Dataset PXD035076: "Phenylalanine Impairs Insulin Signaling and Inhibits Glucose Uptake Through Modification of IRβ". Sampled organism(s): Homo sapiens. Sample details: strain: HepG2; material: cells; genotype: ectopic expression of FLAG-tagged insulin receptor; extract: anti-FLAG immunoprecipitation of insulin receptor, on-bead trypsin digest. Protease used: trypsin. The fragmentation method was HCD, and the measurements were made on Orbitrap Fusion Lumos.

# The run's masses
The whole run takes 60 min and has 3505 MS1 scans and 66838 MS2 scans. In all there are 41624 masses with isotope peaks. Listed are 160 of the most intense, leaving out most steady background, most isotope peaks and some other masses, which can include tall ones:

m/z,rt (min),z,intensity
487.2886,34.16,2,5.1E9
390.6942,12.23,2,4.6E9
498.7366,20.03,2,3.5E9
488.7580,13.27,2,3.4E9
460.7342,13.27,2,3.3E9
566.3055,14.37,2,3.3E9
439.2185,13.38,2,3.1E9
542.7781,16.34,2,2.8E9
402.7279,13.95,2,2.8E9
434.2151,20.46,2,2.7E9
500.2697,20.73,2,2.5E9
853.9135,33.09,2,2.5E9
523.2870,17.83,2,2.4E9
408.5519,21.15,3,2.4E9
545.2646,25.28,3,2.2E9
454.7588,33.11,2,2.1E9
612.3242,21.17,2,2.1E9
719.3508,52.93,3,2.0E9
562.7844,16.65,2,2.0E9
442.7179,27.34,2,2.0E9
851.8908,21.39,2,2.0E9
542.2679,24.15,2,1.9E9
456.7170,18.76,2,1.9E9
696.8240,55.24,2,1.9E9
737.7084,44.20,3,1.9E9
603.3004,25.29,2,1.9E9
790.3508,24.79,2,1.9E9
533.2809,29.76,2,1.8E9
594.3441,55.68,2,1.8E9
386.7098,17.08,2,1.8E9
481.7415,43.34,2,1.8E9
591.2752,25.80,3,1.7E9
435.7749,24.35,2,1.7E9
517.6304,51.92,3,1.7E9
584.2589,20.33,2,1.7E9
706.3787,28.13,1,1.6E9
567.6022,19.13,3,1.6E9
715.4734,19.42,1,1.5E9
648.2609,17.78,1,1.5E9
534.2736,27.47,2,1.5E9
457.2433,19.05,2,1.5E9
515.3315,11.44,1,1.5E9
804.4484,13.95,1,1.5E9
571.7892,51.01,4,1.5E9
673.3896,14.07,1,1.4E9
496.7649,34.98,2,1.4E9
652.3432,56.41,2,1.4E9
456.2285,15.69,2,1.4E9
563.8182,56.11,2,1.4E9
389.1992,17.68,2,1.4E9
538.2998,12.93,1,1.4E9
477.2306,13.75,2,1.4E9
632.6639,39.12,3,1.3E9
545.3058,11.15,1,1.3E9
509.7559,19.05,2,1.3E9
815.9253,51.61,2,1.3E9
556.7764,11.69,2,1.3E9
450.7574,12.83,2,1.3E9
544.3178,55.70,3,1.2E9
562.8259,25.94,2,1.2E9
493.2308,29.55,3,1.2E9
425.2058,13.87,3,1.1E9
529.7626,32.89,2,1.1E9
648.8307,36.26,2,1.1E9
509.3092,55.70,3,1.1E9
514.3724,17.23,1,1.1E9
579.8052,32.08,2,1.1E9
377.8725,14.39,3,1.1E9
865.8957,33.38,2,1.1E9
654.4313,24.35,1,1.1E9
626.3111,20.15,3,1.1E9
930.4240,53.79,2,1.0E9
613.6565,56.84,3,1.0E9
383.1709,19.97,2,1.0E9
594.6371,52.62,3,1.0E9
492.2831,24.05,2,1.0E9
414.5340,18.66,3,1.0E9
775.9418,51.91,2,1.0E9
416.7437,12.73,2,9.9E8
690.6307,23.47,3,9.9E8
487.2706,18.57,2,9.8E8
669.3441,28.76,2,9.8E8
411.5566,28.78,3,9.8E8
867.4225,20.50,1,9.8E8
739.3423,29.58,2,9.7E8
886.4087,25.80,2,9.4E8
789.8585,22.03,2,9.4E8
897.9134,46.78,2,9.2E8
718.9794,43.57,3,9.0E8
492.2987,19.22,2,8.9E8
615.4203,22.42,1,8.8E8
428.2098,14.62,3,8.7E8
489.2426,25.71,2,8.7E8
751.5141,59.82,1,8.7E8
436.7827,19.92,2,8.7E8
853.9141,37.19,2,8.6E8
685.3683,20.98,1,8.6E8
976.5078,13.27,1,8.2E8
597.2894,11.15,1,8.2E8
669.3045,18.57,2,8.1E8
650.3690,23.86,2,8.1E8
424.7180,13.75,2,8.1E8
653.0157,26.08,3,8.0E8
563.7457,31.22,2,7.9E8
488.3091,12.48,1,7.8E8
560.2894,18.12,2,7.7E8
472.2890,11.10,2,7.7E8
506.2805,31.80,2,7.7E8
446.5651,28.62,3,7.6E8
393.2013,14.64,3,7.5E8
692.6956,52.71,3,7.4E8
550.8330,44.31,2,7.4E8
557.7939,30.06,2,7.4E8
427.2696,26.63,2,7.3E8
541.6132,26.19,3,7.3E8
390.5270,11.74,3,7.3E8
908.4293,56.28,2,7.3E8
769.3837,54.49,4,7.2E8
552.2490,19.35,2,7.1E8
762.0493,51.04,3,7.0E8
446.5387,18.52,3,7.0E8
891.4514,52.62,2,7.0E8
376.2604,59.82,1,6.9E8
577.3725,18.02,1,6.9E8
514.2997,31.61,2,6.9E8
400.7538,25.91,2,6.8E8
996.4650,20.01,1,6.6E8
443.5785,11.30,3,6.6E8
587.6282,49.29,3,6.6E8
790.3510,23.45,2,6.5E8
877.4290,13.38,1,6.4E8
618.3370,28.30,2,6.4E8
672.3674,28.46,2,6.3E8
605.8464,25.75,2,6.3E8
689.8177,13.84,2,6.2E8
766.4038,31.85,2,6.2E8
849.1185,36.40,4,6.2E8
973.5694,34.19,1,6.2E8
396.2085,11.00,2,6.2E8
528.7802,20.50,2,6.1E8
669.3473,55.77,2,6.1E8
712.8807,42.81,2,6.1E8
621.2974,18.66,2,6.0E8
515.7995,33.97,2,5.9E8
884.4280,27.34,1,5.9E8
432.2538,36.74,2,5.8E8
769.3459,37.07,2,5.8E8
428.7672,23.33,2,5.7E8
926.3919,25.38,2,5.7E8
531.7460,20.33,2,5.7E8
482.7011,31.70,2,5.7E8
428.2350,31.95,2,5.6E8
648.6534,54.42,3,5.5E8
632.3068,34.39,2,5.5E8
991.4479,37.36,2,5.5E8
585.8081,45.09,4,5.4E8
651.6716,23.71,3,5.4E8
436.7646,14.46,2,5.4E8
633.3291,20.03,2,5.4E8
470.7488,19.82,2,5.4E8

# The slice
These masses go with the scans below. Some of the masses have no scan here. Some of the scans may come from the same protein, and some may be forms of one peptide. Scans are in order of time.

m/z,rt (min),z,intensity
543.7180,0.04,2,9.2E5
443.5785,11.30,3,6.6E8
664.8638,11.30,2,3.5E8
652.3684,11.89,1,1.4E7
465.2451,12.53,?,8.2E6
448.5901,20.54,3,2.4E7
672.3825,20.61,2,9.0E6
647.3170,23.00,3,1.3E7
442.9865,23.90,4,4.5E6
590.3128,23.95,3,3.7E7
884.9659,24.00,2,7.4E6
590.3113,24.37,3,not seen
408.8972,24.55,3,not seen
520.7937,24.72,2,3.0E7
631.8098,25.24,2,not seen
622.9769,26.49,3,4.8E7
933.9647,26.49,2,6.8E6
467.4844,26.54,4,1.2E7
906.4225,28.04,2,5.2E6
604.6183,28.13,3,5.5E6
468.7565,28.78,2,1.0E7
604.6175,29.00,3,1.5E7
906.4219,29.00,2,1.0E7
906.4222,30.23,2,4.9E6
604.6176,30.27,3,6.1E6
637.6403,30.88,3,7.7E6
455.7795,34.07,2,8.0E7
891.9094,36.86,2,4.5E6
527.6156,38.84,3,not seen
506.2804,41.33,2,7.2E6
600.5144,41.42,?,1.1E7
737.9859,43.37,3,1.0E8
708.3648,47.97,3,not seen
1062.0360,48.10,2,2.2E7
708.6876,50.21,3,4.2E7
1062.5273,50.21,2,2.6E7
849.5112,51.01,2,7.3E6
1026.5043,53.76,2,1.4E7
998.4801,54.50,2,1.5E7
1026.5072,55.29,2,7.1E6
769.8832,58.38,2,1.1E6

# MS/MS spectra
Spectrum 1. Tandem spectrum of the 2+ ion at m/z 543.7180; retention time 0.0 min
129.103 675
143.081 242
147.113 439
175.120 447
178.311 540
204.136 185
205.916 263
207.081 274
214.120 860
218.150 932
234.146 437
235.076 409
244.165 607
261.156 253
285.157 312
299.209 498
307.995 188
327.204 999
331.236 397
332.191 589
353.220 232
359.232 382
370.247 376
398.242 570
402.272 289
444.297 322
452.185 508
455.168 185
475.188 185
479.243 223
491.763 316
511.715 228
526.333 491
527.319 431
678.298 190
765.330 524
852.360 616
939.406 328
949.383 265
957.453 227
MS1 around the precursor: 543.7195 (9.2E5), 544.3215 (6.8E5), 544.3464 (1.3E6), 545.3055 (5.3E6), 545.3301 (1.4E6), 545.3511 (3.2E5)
Annotated peaks:
m/z 129.103: y1-H2O
m/z 147.113: y1
m/z 207.081: a2
m/z 234.146: y2
m/z 235.076: b2
m/z 678.298: y5
m/z 765.330: y6
m/z 852.360: y7
Putative peptide: M[+15.9949]SSSE[+57.0215]EESK, probability 25% or M[+15.9949]SSSEE[+57.0215]ESK, probability 25% or M[+15.9949]SSSEEE[+57.0215]SK, probability 25%
The doubt is over which residue is modified.

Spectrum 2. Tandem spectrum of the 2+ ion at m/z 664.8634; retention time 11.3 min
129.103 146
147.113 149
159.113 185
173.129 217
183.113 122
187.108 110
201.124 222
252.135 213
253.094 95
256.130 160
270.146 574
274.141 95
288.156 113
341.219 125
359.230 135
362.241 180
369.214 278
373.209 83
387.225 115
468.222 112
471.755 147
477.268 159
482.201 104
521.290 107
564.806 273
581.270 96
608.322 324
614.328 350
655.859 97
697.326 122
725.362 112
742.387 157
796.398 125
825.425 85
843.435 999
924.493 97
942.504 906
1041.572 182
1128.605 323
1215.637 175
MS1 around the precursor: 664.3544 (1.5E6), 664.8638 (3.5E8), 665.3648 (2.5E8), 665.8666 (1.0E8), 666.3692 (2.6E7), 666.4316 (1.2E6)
Annotated peaks:
m/z 129.103: y1-H2O
m/z 147.113: y1
m/z 159.113: int SV-CO
m/z 173.129: a2
m/z 183.113: b2-H2O
m/z 187.108: int SV
m/z 201.124: b2
m/z 253.094: int HD
m/z 256.130: int SSV-H2O
m/z 270.146: b3-H2O
m/z 274.141: int SSV
m/z 288.156: b3
m/z 359.230: a4
m/z 362.241: y3
m/z 369.214: b4-H2O
m/z 373.209: int SSVV
m/z 387.225: b4
m/z 468.222: int HDSK
m/z 471.755: y8 2+
m/z 477.268: y4
m/z 482.201: int TQHD
m/z 521.290: y9 2+
m/z 564.806: y10 2+
m/z 608.322: y11 2+
m/z 614.328: y5
m/z 655.859: precursor-H2O 2+
m/z 725.362: y6-NH3
m/z 742.387: y6
m/z 825.425: y7-H2O
m/z 843.435: y7
m/z 924.493: y8-H2O
m/z 942.504: y8
m/z 1041.572: y9
m/z 1128.605: y10
m/z 1215.637: y11
Putative peptide: LSSVVTQHDSKK, probability 99%

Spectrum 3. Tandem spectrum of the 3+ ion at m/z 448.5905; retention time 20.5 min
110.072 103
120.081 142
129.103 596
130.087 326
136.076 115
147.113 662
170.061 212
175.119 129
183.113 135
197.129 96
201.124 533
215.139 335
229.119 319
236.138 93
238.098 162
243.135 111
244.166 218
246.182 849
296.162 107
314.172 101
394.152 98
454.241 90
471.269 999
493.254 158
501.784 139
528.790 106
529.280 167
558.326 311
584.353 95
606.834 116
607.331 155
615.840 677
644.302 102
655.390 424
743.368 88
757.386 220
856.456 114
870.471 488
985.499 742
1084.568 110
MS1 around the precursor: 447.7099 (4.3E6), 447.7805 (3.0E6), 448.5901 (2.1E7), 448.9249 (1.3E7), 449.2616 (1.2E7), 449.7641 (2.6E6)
Annotated peaks:
m/z 129.103: y1-H2O
m/z 130.087: y1-NH3
m/z 147.113: y1
m/z 201.124: a2
m/z 229.119: b2
m/z 246.182: y2
m/z 501.784: y8 2+
m/z 558.326: y9 2+
m/z 606.834: y10-H2O 2+
m/z 607.331: y10-NH3 2+
m/z 615.840: y10 2+
Putative peptide: IDLLDRKEDVK, probability 99%

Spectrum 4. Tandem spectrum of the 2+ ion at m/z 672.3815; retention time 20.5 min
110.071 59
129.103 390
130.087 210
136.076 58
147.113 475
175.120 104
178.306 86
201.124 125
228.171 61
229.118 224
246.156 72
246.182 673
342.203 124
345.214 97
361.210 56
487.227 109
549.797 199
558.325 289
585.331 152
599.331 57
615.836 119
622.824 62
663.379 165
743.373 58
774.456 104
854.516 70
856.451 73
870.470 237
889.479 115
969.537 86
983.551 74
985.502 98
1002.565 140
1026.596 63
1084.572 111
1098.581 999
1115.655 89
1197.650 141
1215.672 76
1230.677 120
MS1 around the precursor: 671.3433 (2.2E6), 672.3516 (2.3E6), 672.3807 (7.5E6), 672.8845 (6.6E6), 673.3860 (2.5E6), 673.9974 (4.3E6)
Same neutral mass as scan 3, in a different charge state and at about the same time. The peaks in common include that scan's b2, y1, y2, y9 2+ and y10 2+.
Annotated peaks:
m/z 129.103: y1-H2O
m/z 130.087: y1-NH3
m/z 147.113: y1
m/z 201.124: a2
m/z 228.171: y2-H2O
m/z 229.118: b2
m/z 246.182: y2
m/z 342.203: b3
m/z 361.210: y3
m/z 549.797: b9 2+
m/z 558.325: y9 2+
m/z 599.331: b10 2+
m/z 615.836: y10 2+
m/z 663.379: precursor-H2O 2+
m/z 774.456: y6
m/z 854.516: b7
m/z 889.479: y7
m/z 983.551: b8
m/z 1002.565: y8
m/z 1098.581: b9
m/z 1115.655: y9
m/z 1197.650: b10
m/z 1230.677: y10
Putative peptide: IDLLDRKEDVK, probability 99%

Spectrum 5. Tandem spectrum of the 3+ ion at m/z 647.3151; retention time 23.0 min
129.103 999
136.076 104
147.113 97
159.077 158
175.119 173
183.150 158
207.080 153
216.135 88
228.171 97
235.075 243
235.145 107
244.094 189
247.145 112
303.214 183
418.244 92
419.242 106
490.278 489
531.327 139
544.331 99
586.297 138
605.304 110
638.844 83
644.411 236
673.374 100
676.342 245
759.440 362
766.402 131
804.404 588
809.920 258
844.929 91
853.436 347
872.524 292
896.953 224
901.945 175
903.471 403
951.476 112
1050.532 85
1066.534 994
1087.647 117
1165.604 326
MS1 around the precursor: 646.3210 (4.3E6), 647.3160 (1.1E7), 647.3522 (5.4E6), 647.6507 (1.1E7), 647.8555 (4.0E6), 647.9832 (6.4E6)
Annotated peaks:
m/z 129.103: y1-H2O
m/z 147.113: y1
m/z 207.080: a2
m/z 235.075: b2
m/z 303.214: y2
m/z 418.244: y3
m/z 531.327: y4
m/z 544.331: y9 2+
m/z 644.411: y5
m/z 673.374: y11 2+
m/z 759.440: y6
m/z 766.402: y12 2+
m/z 809.920: y13 2+
m/z 844.929: y14-NH3 2+
m/z 853.436: y14 2+
m/z 872.524: y7
m/z 896.953: y15 2+
m/z 1087.647: y9
Putative peptide: M[+15.9949]SSSE[+57.0215]EESKIDLLDRK, probability 65% or M[+15.9949]SSSEEE[+57.0215]SKIDLLDRK, probability 5%
The doubt is over which residue is modified.

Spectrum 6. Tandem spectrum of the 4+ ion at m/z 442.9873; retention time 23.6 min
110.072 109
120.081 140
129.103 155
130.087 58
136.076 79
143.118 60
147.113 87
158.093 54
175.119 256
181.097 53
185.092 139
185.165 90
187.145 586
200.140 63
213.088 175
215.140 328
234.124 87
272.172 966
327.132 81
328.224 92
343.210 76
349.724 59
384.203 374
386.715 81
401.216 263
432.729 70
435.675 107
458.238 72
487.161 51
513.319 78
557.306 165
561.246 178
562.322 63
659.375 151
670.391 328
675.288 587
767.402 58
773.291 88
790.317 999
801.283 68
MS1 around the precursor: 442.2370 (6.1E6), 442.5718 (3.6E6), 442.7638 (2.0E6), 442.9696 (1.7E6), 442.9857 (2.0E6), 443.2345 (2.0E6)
Annotated peaks:
m/z 110.072: imm(H)
m/z 120.081: b2-NH3 2+
m/z 129.103: y1-H2O
m/z 130.087: y1-NH3
m/z 147.113: y1
m/z 384.203: b6 2+
m/z 432.729: b7 2+
m/z 562.322: y6
m/z 659.375: y7
m/z 767.402: b6
Putative peptide: RVHLM[+15.9949]NPM[+15.9949]VPGLTGSK, probability 90%

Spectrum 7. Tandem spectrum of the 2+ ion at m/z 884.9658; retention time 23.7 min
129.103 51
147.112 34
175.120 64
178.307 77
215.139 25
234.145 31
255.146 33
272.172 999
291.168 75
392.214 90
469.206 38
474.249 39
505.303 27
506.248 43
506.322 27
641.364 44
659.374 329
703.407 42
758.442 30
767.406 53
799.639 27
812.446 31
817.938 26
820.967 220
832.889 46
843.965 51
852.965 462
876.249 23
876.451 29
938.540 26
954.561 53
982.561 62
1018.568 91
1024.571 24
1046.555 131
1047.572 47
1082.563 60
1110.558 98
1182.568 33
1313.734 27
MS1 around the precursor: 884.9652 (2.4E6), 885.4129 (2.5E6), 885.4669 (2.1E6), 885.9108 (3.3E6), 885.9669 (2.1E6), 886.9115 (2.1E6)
Same neutral mass as scan 6, in a different charge state and at about the same time. Recurring here: scan 6's b6, y1 and y7.
Annotated peaks:
m/z 129.103: y1-H2O
m/z 147.112: y1
m/z 234.145: y2
m/z 291.168: y3
m/z 392.214: y4
m/z 505.303: y5
m/z 506.248: b8 2+
m/z 506.322: b4
m/z 641.364: y7-H2O
m/z 659.374: y7
m/z 758.442: y8
m/z 767.406: b6
m/z 852.965: precursor-CH4SO 2+
m/z 876.451: precursor-NH3 2+
m/z 1046.555: b9-CH4SO
m/z 1082.563: a9
m/z 1110.558: b9
Putative peptide: RVHLM[+15.9949]NPM[+15.9949]VPGLTGSK, probability 99%

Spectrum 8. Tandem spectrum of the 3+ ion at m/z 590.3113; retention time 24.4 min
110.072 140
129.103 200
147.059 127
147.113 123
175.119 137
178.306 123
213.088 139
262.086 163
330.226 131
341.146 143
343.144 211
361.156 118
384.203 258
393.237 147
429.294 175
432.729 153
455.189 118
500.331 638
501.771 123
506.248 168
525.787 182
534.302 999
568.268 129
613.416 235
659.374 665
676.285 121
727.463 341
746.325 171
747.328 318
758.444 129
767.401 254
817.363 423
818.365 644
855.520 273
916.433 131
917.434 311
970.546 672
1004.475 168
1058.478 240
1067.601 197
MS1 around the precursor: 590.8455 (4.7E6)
The same neutral mass as scan 7, at another charge. Recurring here: that scan's b6, b8 2+, y1, y7 and y8.
Annotated peaks:
m/z 110.072: imm(H)
m/z 129.103: y1-H2O
m/z 147.113: y1
m/z 384.203: b6 2+
m/z 393.237: b3
m/z 432.729: b7 2+
m/z 501.771: y10 2+
m/z 506.248: b8 2+
m/z 659.374: y7
m/z 758.444: y8
m/z 767.401: b6
Putative peptide: RVHLM[+15.9949]NPM[+15.9949]VPGLTGSK, probability 90%

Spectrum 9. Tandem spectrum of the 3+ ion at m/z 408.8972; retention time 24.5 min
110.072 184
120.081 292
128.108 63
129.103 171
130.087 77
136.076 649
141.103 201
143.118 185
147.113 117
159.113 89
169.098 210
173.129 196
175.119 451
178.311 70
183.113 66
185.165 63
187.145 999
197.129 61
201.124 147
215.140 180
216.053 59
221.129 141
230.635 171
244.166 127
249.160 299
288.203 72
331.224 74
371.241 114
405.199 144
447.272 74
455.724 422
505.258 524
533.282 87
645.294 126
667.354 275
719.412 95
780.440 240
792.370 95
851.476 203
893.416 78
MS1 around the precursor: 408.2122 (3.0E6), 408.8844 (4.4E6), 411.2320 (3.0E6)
Annotated peaks:
m/z 136.076: imm(Y)
m/z 175.119: y1
m/z 249.160: a2
m/z 447.272: y3
m/z 667.354: y5
m/z 780.440: y6
m/z 851.476: y7
Putative peptide: YLPALGYSK[+57.0215]R, probability 75%

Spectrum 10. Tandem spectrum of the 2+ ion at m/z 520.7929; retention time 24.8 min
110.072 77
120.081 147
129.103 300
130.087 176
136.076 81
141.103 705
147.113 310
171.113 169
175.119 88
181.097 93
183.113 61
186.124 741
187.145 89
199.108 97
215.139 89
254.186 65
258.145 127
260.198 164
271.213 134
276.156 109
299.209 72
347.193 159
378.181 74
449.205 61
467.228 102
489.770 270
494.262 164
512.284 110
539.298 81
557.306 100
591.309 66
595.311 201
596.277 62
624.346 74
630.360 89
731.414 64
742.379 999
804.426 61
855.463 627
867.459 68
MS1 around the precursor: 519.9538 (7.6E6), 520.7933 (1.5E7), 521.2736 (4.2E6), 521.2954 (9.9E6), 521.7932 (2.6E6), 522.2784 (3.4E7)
Annotated peaks:
m/z 120.081: imm(F)
m/z 129.103: y1-H2O
m/z 130.087: y1-NH3
m/z 147.113: y1
m/z 186.124: b1
m/z 258.145: y2-H2O
m/z 271.213: a2
m/z 276.156: y2
m/z 299.209: b2
m/z 347.193: y3
m/z 449.205: int TFAE
m/z 467.228: int FTFA
m/z 494.262: y4
m/z 512.284: precursor-NH3 2+
m/z 595.311: y5
m/z 742.379: y6
m/z 855.463: y7
Putative peptide: [+57.0215]-KIFTFAEK, probability 70% or K[+57.0215]IFTFAEK, probability 20%
The doubt is over which residue is modified.

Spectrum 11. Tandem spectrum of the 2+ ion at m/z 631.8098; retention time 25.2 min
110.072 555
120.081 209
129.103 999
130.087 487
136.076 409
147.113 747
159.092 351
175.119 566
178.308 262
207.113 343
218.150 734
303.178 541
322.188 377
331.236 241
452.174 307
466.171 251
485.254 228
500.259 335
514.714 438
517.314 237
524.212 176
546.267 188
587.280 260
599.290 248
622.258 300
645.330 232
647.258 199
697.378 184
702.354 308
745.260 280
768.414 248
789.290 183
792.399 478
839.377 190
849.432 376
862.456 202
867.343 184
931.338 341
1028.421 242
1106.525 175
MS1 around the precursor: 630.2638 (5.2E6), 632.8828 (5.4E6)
Annotated peaks:
m/z 120.081: imm(F)
m/z 129.103: a1
m/z 175.119: y1
m/z 303.178: y2
m/z 645.330: y6
m/z 792.399: y7
m/z 1106.525: y10
Putative peptide: [+57.0215]-VDAQFGGIDQR, probability 35% or VDAQFGGID[+57.0215]QR, probability 35%
The doubt is over which residue is modified.

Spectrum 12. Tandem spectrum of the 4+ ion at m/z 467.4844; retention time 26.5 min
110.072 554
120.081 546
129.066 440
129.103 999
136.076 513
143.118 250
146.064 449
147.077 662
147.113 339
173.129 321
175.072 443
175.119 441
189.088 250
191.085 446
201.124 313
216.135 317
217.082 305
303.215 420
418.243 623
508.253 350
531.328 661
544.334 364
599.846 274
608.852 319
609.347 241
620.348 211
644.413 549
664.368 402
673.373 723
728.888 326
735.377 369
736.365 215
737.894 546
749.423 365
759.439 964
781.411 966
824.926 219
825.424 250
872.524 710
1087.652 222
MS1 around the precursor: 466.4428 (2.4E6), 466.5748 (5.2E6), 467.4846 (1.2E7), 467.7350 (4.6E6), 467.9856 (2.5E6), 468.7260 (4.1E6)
Annotated peaks:
m/z 129.103: y1-H2O
m/z 147.077: int SS-CO
m/z 147.113: y1
m/z 175.072: int SS
m/z 189.088: int SE-CO
m/z 191.085: a2
m/z 216.135: int SK
m/z 217.082: int SE
m/z 303.215: y2
m/z 418.243: y3
m/z 531.328: y4
m/z 544.334: y9 2+
m/z 599.846: y10-H2O 2+
m/z 608.852: y10 2+
m/z 644.413: y5
m/z 664.368: y11-H2O 2+
m/z 673.373: y11 2+
m/z 728.888: y12-H2O 2+
m/z 737.894: y12 2+
m/z 759.439: y6
m/z 781.411: y13 2+
m/z 824.926: y14 2+
m/z 825.424: y14 2+ M+1
m/z 872.524: y7
m/z 1087.652: y9
Putative peptide: MSSSEEESKIDLLDRK, probability 99%

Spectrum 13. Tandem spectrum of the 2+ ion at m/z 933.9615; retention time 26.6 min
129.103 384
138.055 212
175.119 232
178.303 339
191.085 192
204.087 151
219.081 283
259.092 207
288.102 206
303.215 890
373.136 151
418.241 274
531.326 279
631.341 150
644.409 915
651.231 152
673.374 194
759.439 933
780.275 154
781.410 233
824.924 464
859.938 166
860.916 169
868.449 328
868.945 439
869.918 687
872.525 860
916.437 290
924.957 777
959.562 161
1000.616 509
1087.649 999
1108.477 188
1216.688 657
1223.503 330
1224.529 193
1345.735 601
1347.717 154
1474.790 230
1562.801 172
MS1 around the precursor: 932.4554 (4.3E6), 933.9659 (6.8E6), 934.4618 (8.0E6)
Same neutral mass as scan 12, in a different charge state and at about the same time. The peaks in common include that scan's y4, y5, y6, y7, y9, y11 2+, y13 2+ and y14 2+.
Annotated peaks:
m/z 129.103: y1-H2O
m/z 191.085: a2
m/z 219.081: b2
m/z 259.092: int EE
m/z 288.102: b3-H2O
m/z 303.215: y2
m/z 418.241: y3
m/z 531.326: y4
m/z 644.409: y5
m/z 651.231: b6
m/z 673.374: y11 2+
m/z 759.439: y6
m/z 780.275: b7
m/z 781.410: y13 2+
m/z 824.924: y14 2+
m/z 859.938: y15-NH3 2+
m/z 860.916: b15 2+
m/z 868.449: y15 2+
m/z 868.945: y15 2+ M+1
m/z 872.525: y7
m/z 924.957: precursor-H2O 2+
m/z 1000.616: y8
m/z 1087.649: y9
m/z 1108.477: b10
m/z 1216.688: y10
m/z 1223.503: b11
m/z 1345.735: y11
m/z 1474.790: y12
Putative peptide: MSSSEEESKIDLLDRK, probability 99%

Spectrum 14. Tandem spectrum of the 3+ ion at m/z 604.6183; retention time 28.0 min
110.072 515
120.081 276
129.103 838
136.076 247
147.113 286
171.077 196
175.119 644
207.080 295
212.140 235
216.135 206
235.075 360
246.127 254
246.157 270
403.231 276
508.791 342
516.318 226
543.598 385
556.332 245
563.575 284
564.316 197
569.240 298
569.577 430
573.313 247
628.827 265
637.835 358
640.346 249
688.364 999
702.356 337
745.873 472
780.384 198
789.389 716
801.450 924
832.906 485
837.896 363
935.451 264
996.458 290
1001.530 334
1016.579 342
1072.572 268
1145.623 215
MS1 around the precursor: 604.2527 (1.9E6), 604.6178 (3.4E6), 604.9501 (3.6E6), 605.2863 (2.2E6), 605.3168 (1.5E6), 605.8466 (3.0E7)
Annotated peaks:
m/z 171.077: b2-CH4SO
m/z 175.119: y1
m/z 207.080: a2
m/z 216.135: int SK
m/z 235.075: b2
m/z 403.231: y3
m/z 508.791: y8 2+
m/z 516.318: y4
m/z 573.313: y9 2+
m/z 628.827: y10-H2O 2+
m/z 637.835: y10 2+
m/z 688.364: y5
m/z 702.356: y11 2+
m/z 745.873: y12 2+
m/z 780.384: y13-H2O 2+
m/z 789.389: y13 2+
m/z 801.450: y6
m/z 832.906: y14 2+
m/z 1016.579: y8
m/z 1145.623: y9
Putative peptide: M[+15.9949]SSSEEESKID[+57.0215]LLDR, probability 90%

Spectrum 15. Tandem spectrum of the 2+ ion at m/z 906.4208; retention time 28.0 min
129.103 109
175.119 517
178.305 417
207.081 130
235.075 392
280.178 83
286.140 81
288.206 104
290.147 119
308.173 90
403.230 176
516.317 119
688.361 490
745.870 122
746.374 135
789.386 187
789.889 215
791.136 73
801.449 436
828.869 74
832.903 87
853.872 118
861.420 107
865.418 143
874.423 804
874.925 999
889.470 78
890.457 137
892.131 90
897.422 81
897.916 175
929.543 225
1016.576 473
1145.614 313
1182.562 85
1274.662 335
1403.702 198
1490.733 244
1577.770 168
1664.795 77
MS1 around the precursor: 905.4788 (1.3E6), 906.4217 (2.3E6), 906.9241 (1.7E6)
The same neutral mass as scan 14, in a different charge state and at about the same time. The peaks in common include that scan's y4, y5, y6, y8, y9, y12 2+, y13 2+ and y14 2+.
Annotated peaks:
m/z 175.119: y1
m/z 207.081: a2
m/z 235.075: b2
m/z 286.140: int ID[+57.0215]
m/z 290.147: y2
m/z 403.230: y3
m/z 516.317: y4
m/z 688.361: y5
m/z 745.870: y12 2+
m/z 746.374: y12 2+ M+1
m/z 789.386: y13 2+
m/z 789.889: y13 2+ M+1
m/z 801.449: y6
m/z 832.903: y14 2+
m/z 874.423: precursor-CH4SO 2+
m/z 874.925: precursor-CH4SO 2+ M+1
m/z 897.422: precursor-H2O 2+
m/z 897.916: precursor-NH3 2+
m/z 929.543: y7
m/z 1016.576: y8
m/z 1145.614: y9
m/z 1274.662: y10
m/z 1403.702: y11
m/z 1490.733: y12
m/z 1577.770: y13
m/z 1664.795: y14
Putative peptide: M[+15.9949]SSSEEESKID[+57.0215]LLDR, probability 90%

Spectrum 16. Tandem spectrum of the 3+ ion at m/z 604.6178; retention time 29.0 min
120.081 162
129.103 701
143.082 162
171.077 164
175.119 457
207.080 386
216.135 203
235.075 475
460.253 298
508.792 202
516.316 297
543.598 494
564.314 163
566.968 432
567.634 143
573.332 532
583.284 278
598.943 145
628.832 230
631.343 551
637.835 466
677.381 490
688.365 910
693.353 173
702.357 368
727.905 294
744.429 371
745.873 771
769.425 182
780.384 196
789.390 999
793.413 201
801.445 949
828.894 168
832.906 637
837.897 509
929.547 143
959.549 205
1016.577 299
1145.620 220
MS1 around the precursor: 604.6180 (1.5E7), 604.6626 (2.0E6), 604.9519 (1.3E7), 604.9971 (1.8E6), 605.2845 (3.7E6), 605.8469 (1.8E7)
The same precursor as scan 14. A modification may sit on another residue here, which would move the fragments between the two sites. Shared peaks include scan 14's y8, y8 2+, y9, y10 2+, y11 2+, y12 2+, y13 2+ and y14 2+.
Annotated peaks:
m/z 171.077: b2-CH4SO
m/z 175.119: y1
m/z 207.080: a2
m/z 216.135: int SK
m/z 235.075: b2
m/z 460.253: y3
m/z 508.792: y8 2+
m/z 573.332: y4
m/z 583.284: precursor-CH4SO 3+
m/z 598.943: precursor-NH3 3+
m/z 628.832: y10-H2O 2+
m/z 637.835: y10 2+
m/z 688.365: y5
m/z 693.353: y11-H2O 2+
m/z 702.357: y11 2+
m/z 745.873: y12 2+
m/z 780.384: y13-H2O 2+
m/z 789.390: y13 2+
m/z 801.445: y6
m/z 832.906: y14 2+
m/z 929.547: y7
m/z 1016.577: y8
m/z 1145.620: y9
Putative peptide: M[+15.9949]SSSEEESKIDLLD[+57.0215]R, probability 65% or M[+15.9949]SSSEEESKID[+57.0215]LLDR, probability 5%
The doubt is over which residue is modified.

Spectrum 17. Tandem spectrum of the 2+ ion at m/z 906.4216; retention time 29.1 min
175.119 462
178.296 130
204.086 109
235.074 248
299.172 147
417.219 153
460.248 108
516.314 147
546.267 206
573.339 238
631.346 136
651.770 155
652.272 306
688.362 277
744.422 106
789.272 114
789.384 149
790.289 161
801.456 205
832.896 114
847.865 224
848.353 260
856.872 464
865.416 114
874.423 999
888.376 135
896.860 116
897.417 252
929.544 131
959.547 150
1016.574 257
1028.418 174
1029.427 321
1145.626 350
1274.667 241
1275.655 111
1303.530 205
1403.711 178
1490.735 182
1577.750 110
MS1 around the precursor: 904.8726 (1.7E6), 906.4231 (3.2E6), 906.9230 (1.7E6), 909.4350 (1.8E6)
The same precursor as scan 15. A modification may sit on another residue here, which would move the fragments between the two sites. Shared peaks include that scan's y8, y9, y10, y11, y12, y13, y13 2+ and y14 2+.
Annotated peaks:
m/z 175.119: y1
m/z 235.074: b2
m/z 460.248: y3
m/z 573.339: y4
m/z 688.362: y5
m/z 789.384: y13 2+
m/z 801.456: y6
m/z 832.896: y14 2+
m/z 874.423: precursor-CH4SO 2+
m/z 897.417: precursor-H2O 2+
m/z 929.544: y7
m/z 1016.574: y8
m/z 1145.626: y9
m/z 1274.667: y10
m/z 1403.711: y11
m/z 1490.735: y12
m/z 1577.750: y13
Putative peptide: M[+15.9949]SSSEEESKIDLLD[+57.0215]R, probability 60% or M[+15.9949]SSSEEESKID[+57.0215]LLDR, probability 5%
The doubt is over which residue is modified.

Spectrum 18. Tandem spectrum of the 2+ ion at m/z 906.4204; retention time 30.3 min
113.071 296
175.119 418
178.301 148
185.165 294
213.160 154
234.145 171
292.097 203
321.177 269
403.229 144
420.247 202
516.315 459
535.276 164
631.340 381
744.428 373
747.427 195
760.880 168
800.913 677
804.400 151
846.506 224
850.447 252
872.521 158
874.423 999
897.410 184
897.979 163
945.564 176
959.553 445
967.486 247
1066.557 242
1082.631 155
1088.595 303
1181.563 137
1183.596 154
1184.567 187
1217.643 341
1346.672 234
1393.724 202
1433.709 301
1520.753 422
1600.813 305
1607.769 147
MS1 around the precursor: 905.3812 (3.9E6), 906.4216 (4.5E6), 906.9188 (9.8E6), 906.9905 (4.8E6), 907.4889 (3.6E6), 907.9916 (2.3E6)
Same precursor as scan 15, but 2 min later. A modification may sit on another residue here, which would move the fragments between the two sites. The peaks in common include scan 15's y1, y3 and y4.
Annotated peaks:
m/z 175.119: y1
m/z 292.097: b2
m/z 403.229: y3
m/z 516.315: y4
m/z 631.340: y5
m/z 744.428: y6
m/z 760.880: y13 2+
m/z 804.400: y14 2+
m/z 872.521: y7
m/z 874.423: precursor-CH4SO 2+
m/z 897.410: precursor-H2O 2+
m/z 959.553: y8
m/z 1088.595: y9
m/z 1217.643: y10
m/z 1346.672: y11
m/z 1433.709: y12
m/z 1520.753: y13
m/z 1607.769: y14
Putative peptide: [+57.0215]-M[+15.9949]SSSEEESKIDLLDR, probability 90%

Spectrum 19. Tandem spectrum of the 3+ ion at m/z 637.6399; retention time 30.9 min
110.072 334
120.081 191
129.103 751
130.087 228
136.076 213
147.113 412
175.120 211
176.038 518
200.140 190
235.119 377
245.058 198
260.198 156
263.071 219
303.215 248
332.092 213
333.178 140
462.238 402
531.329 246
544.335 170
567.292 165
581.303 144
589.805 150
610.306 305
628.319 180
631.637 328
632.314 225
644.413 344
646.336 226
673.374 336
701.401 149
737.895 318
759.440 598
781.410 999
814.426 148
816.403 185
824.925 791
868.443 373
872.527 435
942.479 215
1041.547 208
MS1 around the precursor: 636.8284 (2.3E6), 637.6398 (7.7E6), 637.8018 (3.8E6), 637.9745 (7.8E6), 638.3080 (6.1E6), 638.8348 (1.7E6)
Relative to scan 12, this peptide measures about 43.99 Da heavier. Recurring here: scan 12's y5, y6, y7, y9 2+, y11 2+, y12 2+, y13 2+ and y14 2+.
Annotated peaks:
m/z 129.103: y1-H2O
m/z 130.087: y1-NH3
m/z 147.113: y1
m/z 176.038: b1
m/z 245.058: b2-H2O
m/z 263.071: b2
m/z 303.215: y2
m/z 332.092: b3-H2O
m/z 531.329: y4
m/z 544.335: y9 2+
m/z 631.637: precursor-H2O 3+
m/z 644.413: y5
m/z 673.374: y11 2+
m/z 737.895: y12 2+
m/z 759.440: y6
m/z 781.410: y13 2+
m/z 824.925: y14 2+
m/z 868.443: y15 2+
m/z 872.527: y7
Putative peptide: [+27.9949]-M[+15.9949]SSSEEESKIDLLDRK, probability 90%

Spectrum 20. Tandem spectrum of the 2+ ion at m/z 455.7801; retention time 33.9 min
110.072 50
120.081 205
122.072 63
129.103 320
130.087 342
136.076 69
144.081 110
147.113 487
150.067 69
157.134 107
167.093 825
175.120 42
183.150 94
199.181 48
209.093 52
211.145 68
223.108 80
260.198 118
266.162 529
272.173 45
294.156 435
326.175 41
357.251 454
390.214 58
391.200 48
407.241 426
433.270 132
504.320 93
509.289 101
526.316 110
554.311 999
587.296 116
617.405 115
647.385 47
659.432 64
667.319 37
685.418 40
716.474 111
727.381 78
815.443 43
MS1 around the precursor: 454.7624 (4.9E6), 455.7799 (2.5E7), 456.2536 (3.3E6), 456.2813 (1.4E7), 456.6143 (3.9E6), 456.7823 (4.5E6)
Annotated peaks:
m/z 110.072: imm(H)
m/z 120.081: imm(F)
m/z 129.103: y1-H2O
m/z 130.087: y1-NH3
m/z 147.113: y1
m/z 167.093: a1
m/z 183.150: int PL-CO
m/z 211.145: int PL
m/z 260.198: y2
m/z 266.162: a2
m/z 294.156: b2
m/z 357.251: y3
m/z 407.241: b3
m/z 504.320: y4
m/z 526.316: a4
m/z 554.311: b4
m/z 617.405: y5
m/z 716.474: y6
Putative peptide: [+57.0215]-HVLFPLK, probability 60% or H[+57.0215]VLFPLK, probability 30%
The doubt is over which residue is modified.

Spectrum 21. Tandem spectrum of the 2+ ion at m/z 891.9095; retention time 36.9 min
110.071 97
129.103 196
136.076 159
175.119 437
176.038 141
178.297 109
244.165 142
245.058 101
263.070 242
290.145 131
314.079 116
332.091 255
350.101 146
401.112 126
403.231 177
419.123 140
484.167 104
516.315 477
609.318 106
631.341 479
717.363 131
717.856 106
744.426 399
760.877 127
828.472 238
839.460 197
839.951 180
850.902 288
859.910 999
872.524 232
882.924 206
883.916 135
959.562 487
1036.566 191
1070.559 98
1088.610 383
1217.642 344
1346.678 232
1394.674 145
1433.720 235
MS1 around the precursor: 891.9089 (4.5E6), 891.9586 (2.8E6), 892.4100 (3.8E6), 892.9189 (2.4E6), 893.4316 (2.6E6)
Compared with scan 18, this peptide measures about 29.02 Da lighter. Shared peaks include that scan's y6, y7, y8, y9, y10, y11, y12 and y13 2+. Moved by the same mass: scan 18's b2 to 263.070.
Annotated peaks:
m/z 175.119: y1
m/z 176.038: b1
m/z 245.058: b2-H2O
m/z 263.070: b2
m/z 290.145: y2
m/z 332.091: b3-H2O
m/z 350.101: b3
m/z 403.231: y3
m/z 419.123: b4-H2O
m/z 516.315: y4
m/z 609.318: y10 2+
m/z 631.341: y5
m/z 717.363: y12 2+
m/z 744.426: y6
m/z 760.877: y13 2+
m/z 859.910: precursor-CH4SO 2+
m/z 872.524: y7
m/z 959.562: y8
m/z 1088.610: y9
m/z 1217.642: y10
m/z 1346.678: y11
m/z 1433.720: y12
Putative peptide: [+27.9949]-M[+15.9949]SSSEEESKIDLLDR, probability 90%

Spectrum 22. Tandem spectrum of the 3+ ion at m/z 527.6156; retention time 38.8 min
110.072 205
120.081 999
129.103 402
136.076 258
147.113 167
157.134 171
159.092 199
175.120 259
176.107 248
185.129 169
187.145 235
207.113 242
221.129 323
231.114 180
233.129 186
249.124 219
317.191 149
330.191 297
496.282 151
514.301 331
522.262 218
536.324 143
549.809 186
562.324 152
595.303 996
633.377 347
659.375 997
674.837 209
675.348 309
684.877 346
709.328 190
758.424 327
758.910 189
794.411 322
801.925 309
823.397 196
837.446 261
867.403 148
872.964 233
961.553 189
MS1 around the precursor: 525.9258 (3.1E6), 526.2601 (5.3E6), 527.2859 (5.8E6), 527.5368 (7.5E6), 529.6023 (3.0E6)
Against scan 6, this peptide measures about 188.10 Da lighter. Shared peaks include scan 6's y1, y6 and y7.
Annotated peaks:
m/z 110.072: imm(H)
m/z 129.103: y1-H2O
m/z 147.113: y1
m/z 330.191: y7 2+
m/z 562.324: y6
m/z 595.303: b5
m/z 659.375: y7
m/z 823.397: b7
Putative peptide: VHLMNPMVPGLTGSK, probability 90%

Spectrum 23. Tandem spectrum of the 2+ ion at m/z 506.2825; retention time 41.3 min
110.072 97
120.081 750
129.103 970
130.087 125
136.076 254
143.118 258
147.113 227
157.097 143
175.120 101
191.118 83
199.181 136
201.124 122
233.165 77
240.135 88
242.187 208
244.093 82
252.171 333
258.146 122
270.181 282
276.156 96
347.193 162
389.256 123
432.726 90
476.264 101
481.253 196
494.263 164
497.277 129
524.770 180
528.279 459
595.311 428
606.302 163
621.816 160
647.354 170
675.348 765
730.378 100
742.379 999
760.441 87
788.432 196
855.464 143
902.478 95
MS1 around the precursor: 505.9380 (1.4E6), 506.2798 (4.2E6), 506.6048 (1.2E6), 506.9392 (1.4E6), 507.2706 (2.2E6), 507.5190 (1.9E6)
Annotated peaks:
m/z 120.081: imm(F)
m/z 129.103: a1
m/z 130.087: y1-NH3
m/z 147.113: y1
m/z 157.097: b1
m/z 242.187: a2
m/z 252.171: b2-H2O
m/z 258.146: y2-H2O
m/z 270.181: b2
m/z 276.156: y2
m/z 347.193: y3
m/z 389.256: a3
m/z 494.263: y4
m/z 497.277: precursor-H2O 2+
m/z 595.311: y5
m/z 647.354: b5-H2O
m/z 742.379: y6
m/z 855.464: y7
Putative peptide: [+27.9949]-KIFTFAEK, probability 90%

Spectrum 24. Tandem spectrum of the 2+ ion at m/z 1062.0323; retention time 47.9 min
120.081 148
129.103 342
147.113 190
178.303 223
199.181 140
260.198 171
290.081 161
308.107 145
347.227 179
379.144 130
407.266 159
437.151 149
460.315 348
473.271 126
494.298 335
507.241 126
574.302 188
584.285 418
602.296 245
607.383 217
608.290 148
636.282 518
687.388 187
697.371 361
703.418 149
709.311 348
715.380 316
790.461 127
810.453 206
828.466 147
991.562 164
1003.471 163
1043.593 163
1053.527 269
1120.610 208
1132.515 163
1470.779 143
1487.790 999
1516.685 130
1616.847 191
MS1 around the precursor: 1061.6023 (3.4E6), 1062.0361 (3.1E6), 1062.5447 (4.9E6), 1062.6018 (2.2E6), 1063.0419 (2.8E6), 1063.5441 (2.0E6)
Annotated peaks:
m/z 120.081: imm(F)
m/z 129.103: y1-H2O
m/z 147.113: y1
m/z 260.198: y2
m/z 290.081: int C[+57.0215]E
m/z 308.107: int FC[+57.0215]
m/z 379.144: int AFC[+57.0215]
m/z 407.266: y3
m/z 437.151: int FC[+57.0215]E
m/z 494.298: y4
m/z 507.241: b4
m/z 607.383: y5
m/z 608.290: a5
m/z 636.282: b5
m/z 709.311: b13 2+
m/z 991.562: y9
m/z 1003.471: b9
m/z 1053.527: precursor-NH3 2+
m/z 1120.610: y10
m/z 1132.515: b10
m/z 1470.779: y14-NH3
m/z 1487.790: y14
m/z 1516.685: b14
m/z 1616.847: y15
Putative peptide: KAFC[+57.0215]EPGNVENNGVLSFIK, probability 99%

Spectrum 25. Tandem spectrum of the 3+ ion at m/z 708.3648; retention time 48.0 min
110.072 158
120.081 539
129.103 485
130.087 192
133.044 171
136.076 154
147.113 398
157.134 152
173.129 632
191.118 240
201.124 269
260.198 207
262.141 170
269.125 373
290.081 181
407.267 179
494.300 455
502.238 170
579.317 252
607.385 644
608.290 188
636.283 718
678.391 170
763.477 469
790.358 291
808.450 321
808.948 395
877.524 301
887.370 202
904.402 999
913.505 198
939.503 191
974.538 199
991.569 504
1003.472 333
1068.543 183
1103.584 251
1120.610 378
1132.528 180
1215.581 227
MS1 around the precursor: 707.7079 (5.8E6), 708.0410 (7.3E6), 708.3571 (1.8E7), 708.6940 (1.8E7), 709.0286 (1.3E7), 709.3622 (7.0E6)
The same neutral mass as scan 24, at another charge and at about the same time. The peaks in common include that scan's b10, y1, y2, y3, y4, y5, y9 and y10.
Annotated peaks:
m/z 120.081: imm(F)
m/z 129.103: y1-H2O
m/z 130.087: y1-NH3
m/z 133.044: imm(C(cam))
m/z 147.113: y1
m/z 260.198: y2
m/z 269.125: int PGN
m/z 290.081: int C[+57.0215]E
m/z 407.267: y3
m/z 494.300: y4
m/z 502.238: b9 2+
m/z 607.385: y5
m/z 608.290: a5
m/z 636.283: b5
m/z 763.477: y7
m/z 790.358: b7
m/z 877.524: y8
m/z 887.370: b8-NH3
m/z 904.402: b8
m/z 974.538: y9-NH3
m/z 991.569: y9
m/z 1003.472: b9
m/z 1103.584: y10-NH3
m/z 1120.610: y10
m/z 1132.528: b10
Putative peptide: KAFC[+57.0215]EPGNVENNGVLSFIK, probability 90%
Another precursor seems to contribute: TVM[+15.9949]ENFVAFVDK, 2+, precursor 708.34. Ions: b2 201.124, y2 262.141, y5 579.317, y6 678.391, y8 939.503, y9 1068.543, y10 1215.581

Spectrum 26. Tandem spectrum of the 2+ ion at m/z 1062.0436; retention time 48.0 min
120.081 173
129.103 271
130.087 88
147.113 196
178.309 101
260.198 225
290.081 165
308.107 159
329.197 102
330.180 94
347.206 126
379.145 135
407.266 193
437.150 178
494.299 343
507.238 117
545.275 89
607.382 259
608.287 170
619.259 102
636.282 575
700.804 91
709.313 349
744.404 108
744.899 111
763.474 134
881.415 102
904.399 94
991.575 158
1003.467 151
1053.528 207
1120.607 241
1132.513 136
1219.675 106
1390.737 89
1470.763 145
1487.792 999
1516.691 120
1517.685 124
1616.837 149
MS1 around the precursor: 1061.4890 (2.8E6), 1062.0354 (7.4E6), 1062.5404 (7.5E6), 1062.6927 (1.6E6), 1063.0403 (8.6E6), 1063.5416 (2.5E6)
Same neutral mass as scan 25, at another charge and at about the same time. The peaks in common include that scan's b10, y1, y2, y3, y4, y5, y7 and y10.
Annotated peaks:
m/z 120.081: imm(F)
m/z 129.103: y1-H2O
m/z 130.087: y1-NH3
m/z 147.113: y1
m/z 260.198: y2
m/z 290.081: int C[+57.0215]E
m/z 308.107: int FC[+57.0215]
m/z 329.197: b3-H2O
m/z 330.180: b3-NH3
m/z 347.206: b3
m/z 379.145: int AFC[+57.0215]
m/z 407.266: y3
m/z 437.150: int FC[+57.0215]E
m/z 494.299: y4
m/z 507.238: b4
m/z 607.382: y5
m/z 608.287: a5
m/z 619.259: b5-NH3
m/z 636.282: b5
m/z 700.804: b13-NH3 2+
m/z 709.313: b13 2+
m/z 744.404: y14 2+
m/z 744.899: y14 2+ M+1
m/z 763.474: y7
m/z 904.399: b8
m/z 1003.467: b9
m/z 1053.528: precursor-NH3 2+
m/z 1120.607: y10
m/z 1132.513: b10
m/z 1219.675: y11
m/z 1390.737: y13
m/z 1470.763: y14-NH3
m/z 1487.792: y14
m/z 1516.691: b14
m/z 1517.685: b14 M+1
m/z 1616.837: y15
Putative peptide: KAFC[+57.0215]EPGNVENNGVLSFIK, probability 90%

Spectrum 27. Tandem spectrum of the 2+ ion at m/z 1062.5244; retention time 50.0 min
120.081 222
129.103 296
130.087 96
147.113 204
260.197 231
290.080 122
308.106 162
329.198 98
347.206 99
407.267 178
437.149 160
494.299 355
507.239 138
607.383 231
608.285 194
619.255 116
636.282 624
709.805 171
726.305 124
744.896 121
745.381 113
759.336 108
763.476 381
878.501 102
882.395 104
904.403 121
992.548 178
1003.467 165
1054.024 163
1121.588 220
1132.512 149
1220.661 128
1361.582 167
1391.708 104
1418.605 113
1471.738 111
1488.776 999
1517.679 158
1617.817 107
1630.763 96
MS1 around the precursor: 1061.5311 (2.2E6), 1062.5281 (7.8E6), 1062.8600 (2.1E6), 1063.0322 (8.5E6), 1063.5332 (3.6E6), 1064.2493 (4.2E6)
Against scan 26, the neutral mass is about 0.96 Da heavier. Shared peaks include scan 26's b9, b10, y1, y2, y3, y4, y5 and y7. Shifted by that mass, divided by the ion's charge: that scan's b13 2+ to 709.805, b14 to 1517.679, y10 to 1121.588, y11 to 1220.661, y14 to 1488.776.
Annotated peaks:
m/z 120.081: imm(F)
m/z 129.103: y1-H2O
m/z 130.087: y1-NH3
m/z 147.113: y1
m/z 260.197: y2
m/z 290.080: int C[+57.0215]E
m/z 308.106: int FC[+57.0215]
m/z 329.198: b3-H2O
m/z 347.206: b3
m/z 407.267: y3
m/z 437.149: int FC[+57.0215]E
m/z 494.299: y4
m/z 507.239: b4
m/z 607.383: y5
m/z 608.285: a5
m/z 619.255: b5-NH3
m/z 636.282: b5
m/z 709.805: b13 2+
m/z 744.896: y14 2+
m/z 759.336: b14 2+
m/z 763.476: y7
m/z 878.501: y8
m/z 904.403: b8
m/z 992.548: y9
m/z 1003.467: b9
m/z 1054.024: precursor-NH3 2+
m/z 1121.588: y10
m/z 1132.512: b10
m/z 1220.661: y11
m/z 1361.582: b12
m/z 1418.605: b13
m/z 1471.738: y14-NH3
m/z 1488.776: y14
m/z 1517.679: b14
m/z 1617.817: y15
m/z 1630.763: b15
Putative peptide: KAFC[+57.0215]EPGNVENN[+0.9840]GVLSFIK, probability 99%

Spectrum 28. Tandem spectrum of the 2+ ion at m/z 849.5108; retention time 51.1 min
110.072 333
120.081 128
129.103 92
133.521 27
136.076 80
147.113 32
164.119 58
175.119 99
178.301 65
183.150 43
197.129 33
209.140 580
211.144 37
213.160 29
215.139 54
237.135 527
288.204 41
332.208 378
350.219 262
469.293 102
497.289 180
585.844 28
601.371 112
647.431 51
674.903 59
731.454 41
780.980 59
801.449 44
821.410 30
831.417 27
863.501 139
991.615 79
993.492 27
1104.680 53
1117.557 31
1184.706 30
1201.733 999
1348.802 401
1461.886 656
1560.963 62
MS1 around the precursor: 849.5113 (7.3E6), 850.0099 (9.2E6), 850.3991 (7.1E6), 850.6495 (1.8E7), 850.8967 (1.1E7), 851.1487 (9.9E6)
Annotated peaks:
m/z 110.072: imm(H)
m/z 120.081: imm(F)
m/z 175.119: y1
m/z 183.150: int PL-CO
m/z 209.140: a2
m/z 211.144: int PL
m/z 213.160: int VL
m/z 237.135: b2
m/z 288.204: y2
m/z 332.208: b3-H2O
m/z 350.219: b3
m/z 469.293: a4
m/z 497.289: b4
m/z 601.371: y10 2+
m/z 647.431: y5
m/z 674.903: y11 2+
m/z 731.454: y12 2+
m/z 780.980: y13 2+
m/z 863.501: y7
m/z 1104.680: y9
m/z 1184.706: y10-NH3
m/z 1201.733: y10
m/z 1348.802: y11
m/z 1461.886: y12
m/z 1560.963: y13
Putative peptide: HVLFPLKSEFVILR, probability 99%

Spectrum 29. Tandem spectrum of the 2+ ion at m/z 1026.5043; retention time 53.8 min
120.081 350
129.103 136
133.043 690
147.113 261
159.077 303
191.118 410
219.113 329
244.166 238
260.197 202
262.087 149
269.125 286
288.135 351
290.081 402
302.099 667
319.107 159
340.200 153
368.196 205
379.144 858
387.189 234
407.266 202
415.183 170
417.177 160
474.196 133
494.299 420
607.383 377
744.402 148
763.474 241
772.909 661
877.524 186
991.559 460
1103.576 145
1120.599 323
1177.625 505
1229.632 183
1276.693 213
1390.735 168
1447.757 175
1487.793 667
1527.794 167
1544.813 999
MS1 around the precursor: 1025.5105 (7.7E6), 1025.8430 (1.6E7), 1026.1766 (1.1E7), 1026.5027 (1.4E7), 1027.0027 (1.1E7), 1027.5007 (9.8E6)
Compared with scan 24, the neutral mass is about 71.06 Da lighter. Recurring here: that scan's y1, y2, y3, y4, y5 and y9.
Annotated peaks:
m/z 120.081: imm(F)
m/z 129.103: y1-H2O
m/z 133.043: imm(C(cam))
m/z 147.113: y1
m/z 191.118: a2
m/z 219.113: b2
m/z 260.197: y2
m/z 262.087: int C[+57.0215]E-CO
m/z 269.125: int PGN
m/z 290.081: int C[+57.0215]E
m/z 368.196: int PGNV
m/z 379.144: b3
m/z 407.266: y3
m/z 494.299: y4
m/z 607.383: y5
m/z 763.474: y7
m/z 772.909: y14 2+
m/z 877.524: y8
m/z 991.559: y9
m/z 1177.625: y10
m/z 1276.693: y11
m/z 1390.735: y12
m/z 1447.757: y13
m/z 1527.794: y14-NH3
m/z 1544.813: y14
Putative peptide: AFC[+57.0215]EPGNVE[+57.0215]NNGVLSFIK, probability 70%

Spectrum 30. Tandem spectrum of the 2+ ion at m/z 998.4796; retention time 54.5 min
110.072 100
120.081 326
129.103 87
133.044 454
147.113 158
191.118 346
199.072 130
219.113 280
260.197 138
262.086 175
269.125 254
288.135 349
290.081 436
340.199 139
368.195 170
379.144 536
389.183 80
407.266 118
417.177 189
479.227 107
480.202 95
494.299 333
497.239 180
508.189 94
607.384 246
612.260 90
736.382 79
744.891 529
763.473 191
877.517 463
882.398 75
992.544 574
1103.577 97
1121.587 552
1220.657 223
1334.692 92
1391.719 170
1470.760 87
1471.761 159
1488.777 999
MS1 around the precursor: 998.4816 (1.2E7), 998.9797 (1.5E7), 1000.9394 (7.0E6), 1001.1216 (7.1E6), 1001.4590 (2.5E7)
Against scan 27, the neutral mass is about 128.09 Da lighter. Shared peaks include that scan's y4, y5, y7, y9, y10, y11, y14 and y14 2+. Shifted by that mass: scan 27's b3 to 219.113 (b2 here), b4 to 379.144 (b3 here), b5 to 508.189 (b4 here).
Annotated peaks:
m/z 120.081: imm(F)
m/z 129.103: y1-H2O
m/z 133.044: imm(C(cam))
m/z 147.113: y1
m/z 191.118: a2
m/z 219.113: b2
m/z 260.197: y2
m/z 262.086: int C[+57.0215]E-CO
m/z 269.125: int PGN
m/z 290.081: int C[+57.0215]E
m/z 368.195: int PGNV
m/z 379.144: b3
m/z 407.266: y3
m/z 494.299: y4
m/z 497.239: int PGNVE
m/z 508.189: b4
m/z 607.384: y5
m/z 612.260: int PGNVEN[+0.9840]
m/z 736.382: y14-NH3 2+
m/z 744.891: y14 2+
m/z 763.473: y7
m/z 877.517: y8
m/z 992.544: y9
m/z 1103.577: y10-H2O
m/z 1121.587: y10
m/z 1220.657: y11
m/z 1334.692: y12
m/z 1391.719: y13
m/z 1470.760: y14-H2O
m/z 1488.777: y14
Putative peptide: AFC[+57.0215]EPGNVEN[+0.9840]NGVLSFIK, probability 85% or AFC[+57.0215]EPGNVENN[+0.9840]GVLSFIK, probability 15%
The doubt is over which residue is modified.

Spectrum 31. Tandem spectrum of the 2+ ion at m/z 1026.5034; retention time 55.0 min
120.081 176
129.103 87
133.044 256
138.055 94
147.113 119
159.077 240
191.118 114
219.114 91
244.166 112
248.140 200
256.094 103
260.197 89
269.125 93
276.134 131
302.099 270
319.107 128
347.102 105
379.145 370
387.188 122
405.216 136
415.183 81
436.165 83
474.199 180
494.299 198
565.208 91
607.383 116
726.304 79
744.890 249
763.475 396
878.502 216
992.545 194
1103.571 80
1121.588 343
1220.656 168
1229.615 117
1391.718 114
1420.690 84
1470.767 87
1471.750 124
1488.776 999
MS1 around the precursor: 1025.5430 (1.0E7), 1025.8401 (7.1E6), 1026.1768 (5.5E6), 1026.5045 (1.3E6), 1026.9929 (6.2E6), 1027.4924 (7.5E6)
Annotated peaks:
m/z 120.081: imm(F)
m/z 129.103: y1-H2O
m/z 133.044: imm(C(cam))
m/z 147.113: y1
m/z 248.140: a2
m/z 260.197: y2
m/z 269.125: int PGN
m/z 276.134: b2
m/z 436.165: b3
m/z 494.299: y4
m/z 565.208: b4
m/z 607.383: y5
m/z 763.475: y7
m/z 1103.571: y10-NH3
m/z 1470.767: y14-NH3
Putative peptide: [+57.0215]-AFC[+57.0215]EPGNVENNGVLSFIK, probability 20% or AFC[+57.0215]E[+57.0215]PGNVENNGVLSFIK, probability 20%
The doubt is over which residue is modified.

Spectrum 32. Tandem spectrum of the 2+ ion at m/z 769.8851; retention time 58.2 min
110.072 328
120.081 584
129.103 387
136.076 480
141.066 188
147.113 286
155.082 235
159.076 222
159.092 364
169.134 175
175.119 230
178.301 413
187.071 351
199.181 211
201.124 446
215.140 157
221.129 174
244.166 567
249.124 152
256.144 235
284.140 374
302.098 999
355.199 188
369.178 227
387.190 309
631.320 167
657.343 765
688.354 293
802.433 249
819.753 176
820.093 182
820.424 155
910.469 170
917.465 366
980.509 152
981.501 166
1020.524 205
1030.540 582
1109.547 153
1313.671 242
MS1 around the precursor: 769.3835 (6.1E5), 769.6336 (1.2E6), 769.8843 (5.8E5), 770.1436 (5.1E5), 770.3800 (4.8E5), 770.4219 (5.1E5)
Annotated peaks:
m/z 129.103: y1-H2O
m/z 136.076: imm(Y)
m/z 147.113: y1
m/z 631.320: y11-NH3 2+
m/z 688.354: y12 2+
m/z 980.509: y8
Putative peptide: YPGLQALDEEYLK, probability 30%

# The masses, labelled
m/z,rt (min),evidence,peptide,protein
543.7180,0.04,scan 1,M[+15.9949]SSSE[+57.0215]EESK (only a guess),"YARS1, if the peptide is right"
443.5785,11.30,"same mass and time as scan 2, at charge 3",LSSVVTQHDSKK,YARS1
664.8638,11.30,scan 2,LSSVVTQHDSKK,YARS1
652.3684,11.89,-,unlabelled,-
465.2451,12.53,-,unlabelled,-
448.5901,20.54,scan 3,IDLLDRKEDVK,YARS1
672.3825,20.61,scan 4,IDLLDRKEDVK,YARS1
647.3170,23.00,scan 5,M[+15.9949]SSSE[+57.0215]EESKIDLLDRK (uncertain),"YARS1, if the peptide is right"
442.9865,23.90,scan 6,RVHLM[+15.9949]NPM[+15.9949]VPGLTGSK,YARS1
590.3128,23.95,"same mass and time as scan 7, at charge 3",RVHLM[+15.9949]NPM[+15.9949]VPGLTGSK,YARS1
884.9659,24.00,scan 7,RVHLM[+15.9949]NPM[+15.9949]VPGLTGSK,YARS1
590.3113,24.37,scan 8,RVHLM[+15.9949]NPM[+15.9949]VPGLTGSK,YARS1
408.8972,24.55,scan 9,YLPALGYSK[+57.0215]R (uncertain),"YARS1, if the peptide is right"
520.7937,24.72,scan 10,[+57.0215]-KIFTFAEK (site uncertain),YARS1
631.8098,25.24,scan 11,[+57.0215]-VDAQFGGIDQR (only a guess),"YARS1, if the peptide is right"
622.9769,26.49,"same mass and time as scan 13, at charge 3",MSSSEEESKIDLLDRK,YARS1
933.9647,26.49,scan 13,MSSSEEESKIDLLDRK,YARS1
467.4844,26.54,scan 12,MSSSEEESKIDLLDRK,YARS1
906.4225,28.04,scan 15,M[+15.9949]SSSEEESKID[+57.0215]LLDR,YARS1
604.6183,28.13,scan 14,M[+15.9949]SSSEEESKID[+57.0215]LLDR,YARS1
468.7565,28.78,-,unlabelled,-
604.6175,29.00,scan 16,M[+15.9949]SSSEEESKIDLLD[+57.0215]R (uncertain),"YARS1, if the peptide is right"
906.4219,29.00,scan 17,M[+15.9949]SSSEEESKIDLLD[+57.0215]R (uncertain),"YARS1, if the peptide is right"
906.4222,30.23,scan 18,[+57.0215]-M[+15.9949]SSSEEESKIDLLDR,YARS1
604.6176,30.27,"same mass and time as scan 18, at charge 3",[+57.0215]-M[+15.9949]SSSEEESKIDLLDR,YARS1
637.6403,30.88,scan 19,[+27.9949]-M[+15.9949]SSSEEESKIDLLDRK,YARS1
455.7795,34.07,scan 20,[+57.0215]-HVLFPLK (site uncertain),YARS1
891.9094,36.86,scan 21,[+27.9949]-M[+15.9949]SSSEEESKIDLLDR,YARS1
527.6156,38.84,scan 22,VHLMNPMVPGLTGSK,YARS1
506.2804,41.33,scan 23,[+27.9949]-KIFTFAEK,YARS1
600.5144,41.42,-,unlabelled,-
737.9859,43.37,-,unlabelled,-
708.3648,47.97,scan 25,KAFC[+57.0215]EPGNVENNGVLSFIK,YARS1
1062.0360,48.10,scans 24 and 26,KAFC[+57.0215]EPGNVENNGVLSFIK,YARS1
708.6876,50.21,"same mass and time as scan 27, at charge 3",KAFC[+57.0215]EPGNVENN[+0.9840]GVLSFIK,YARS1
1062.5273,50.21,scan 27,KAFC[+57.0215]EPGNVENN[+0.9840]GVLSFIK,YARS1
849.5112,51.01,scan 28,HVLFPLKSEFVILR,YARS1
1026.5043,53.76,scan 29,AFC[+57.0215]EPGNVE[+57.0215]NNGVLSFIK (uncertain),"YARS1, if the peptide is right"
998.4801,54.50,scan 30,AFC[+57.0215]EPGNVEN[+0.9840]NGVLSFIK (site uncertain),YARS1
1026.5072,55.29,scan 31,[+57.0215]-AFC[+57.0215]EPGNVENNGVLSFIK (only a guess),"YARS1, if the peptide is right"
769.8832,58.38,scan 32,YPGLQALDEEYLK (only a guess),"YARS1, if the peptide is right"

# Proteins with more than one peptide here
- Scans 2, 3, 4, 6, 7, 8, 10, 12, 13, 14, 15, 18, 19, 20, 21, 22, 23, 24, 25, 26, 27, 28 and 30: 11 peptides of Tyrosine--tRNA ligase, cytoplasmic (YARS1, P54577). These scans cover residues 136-147, 190-197, 207-242 and 247-279 of its 528 residues. Scans 1, 5, 9, 11, 16, 17, 29, 31 and 32 may belong here too.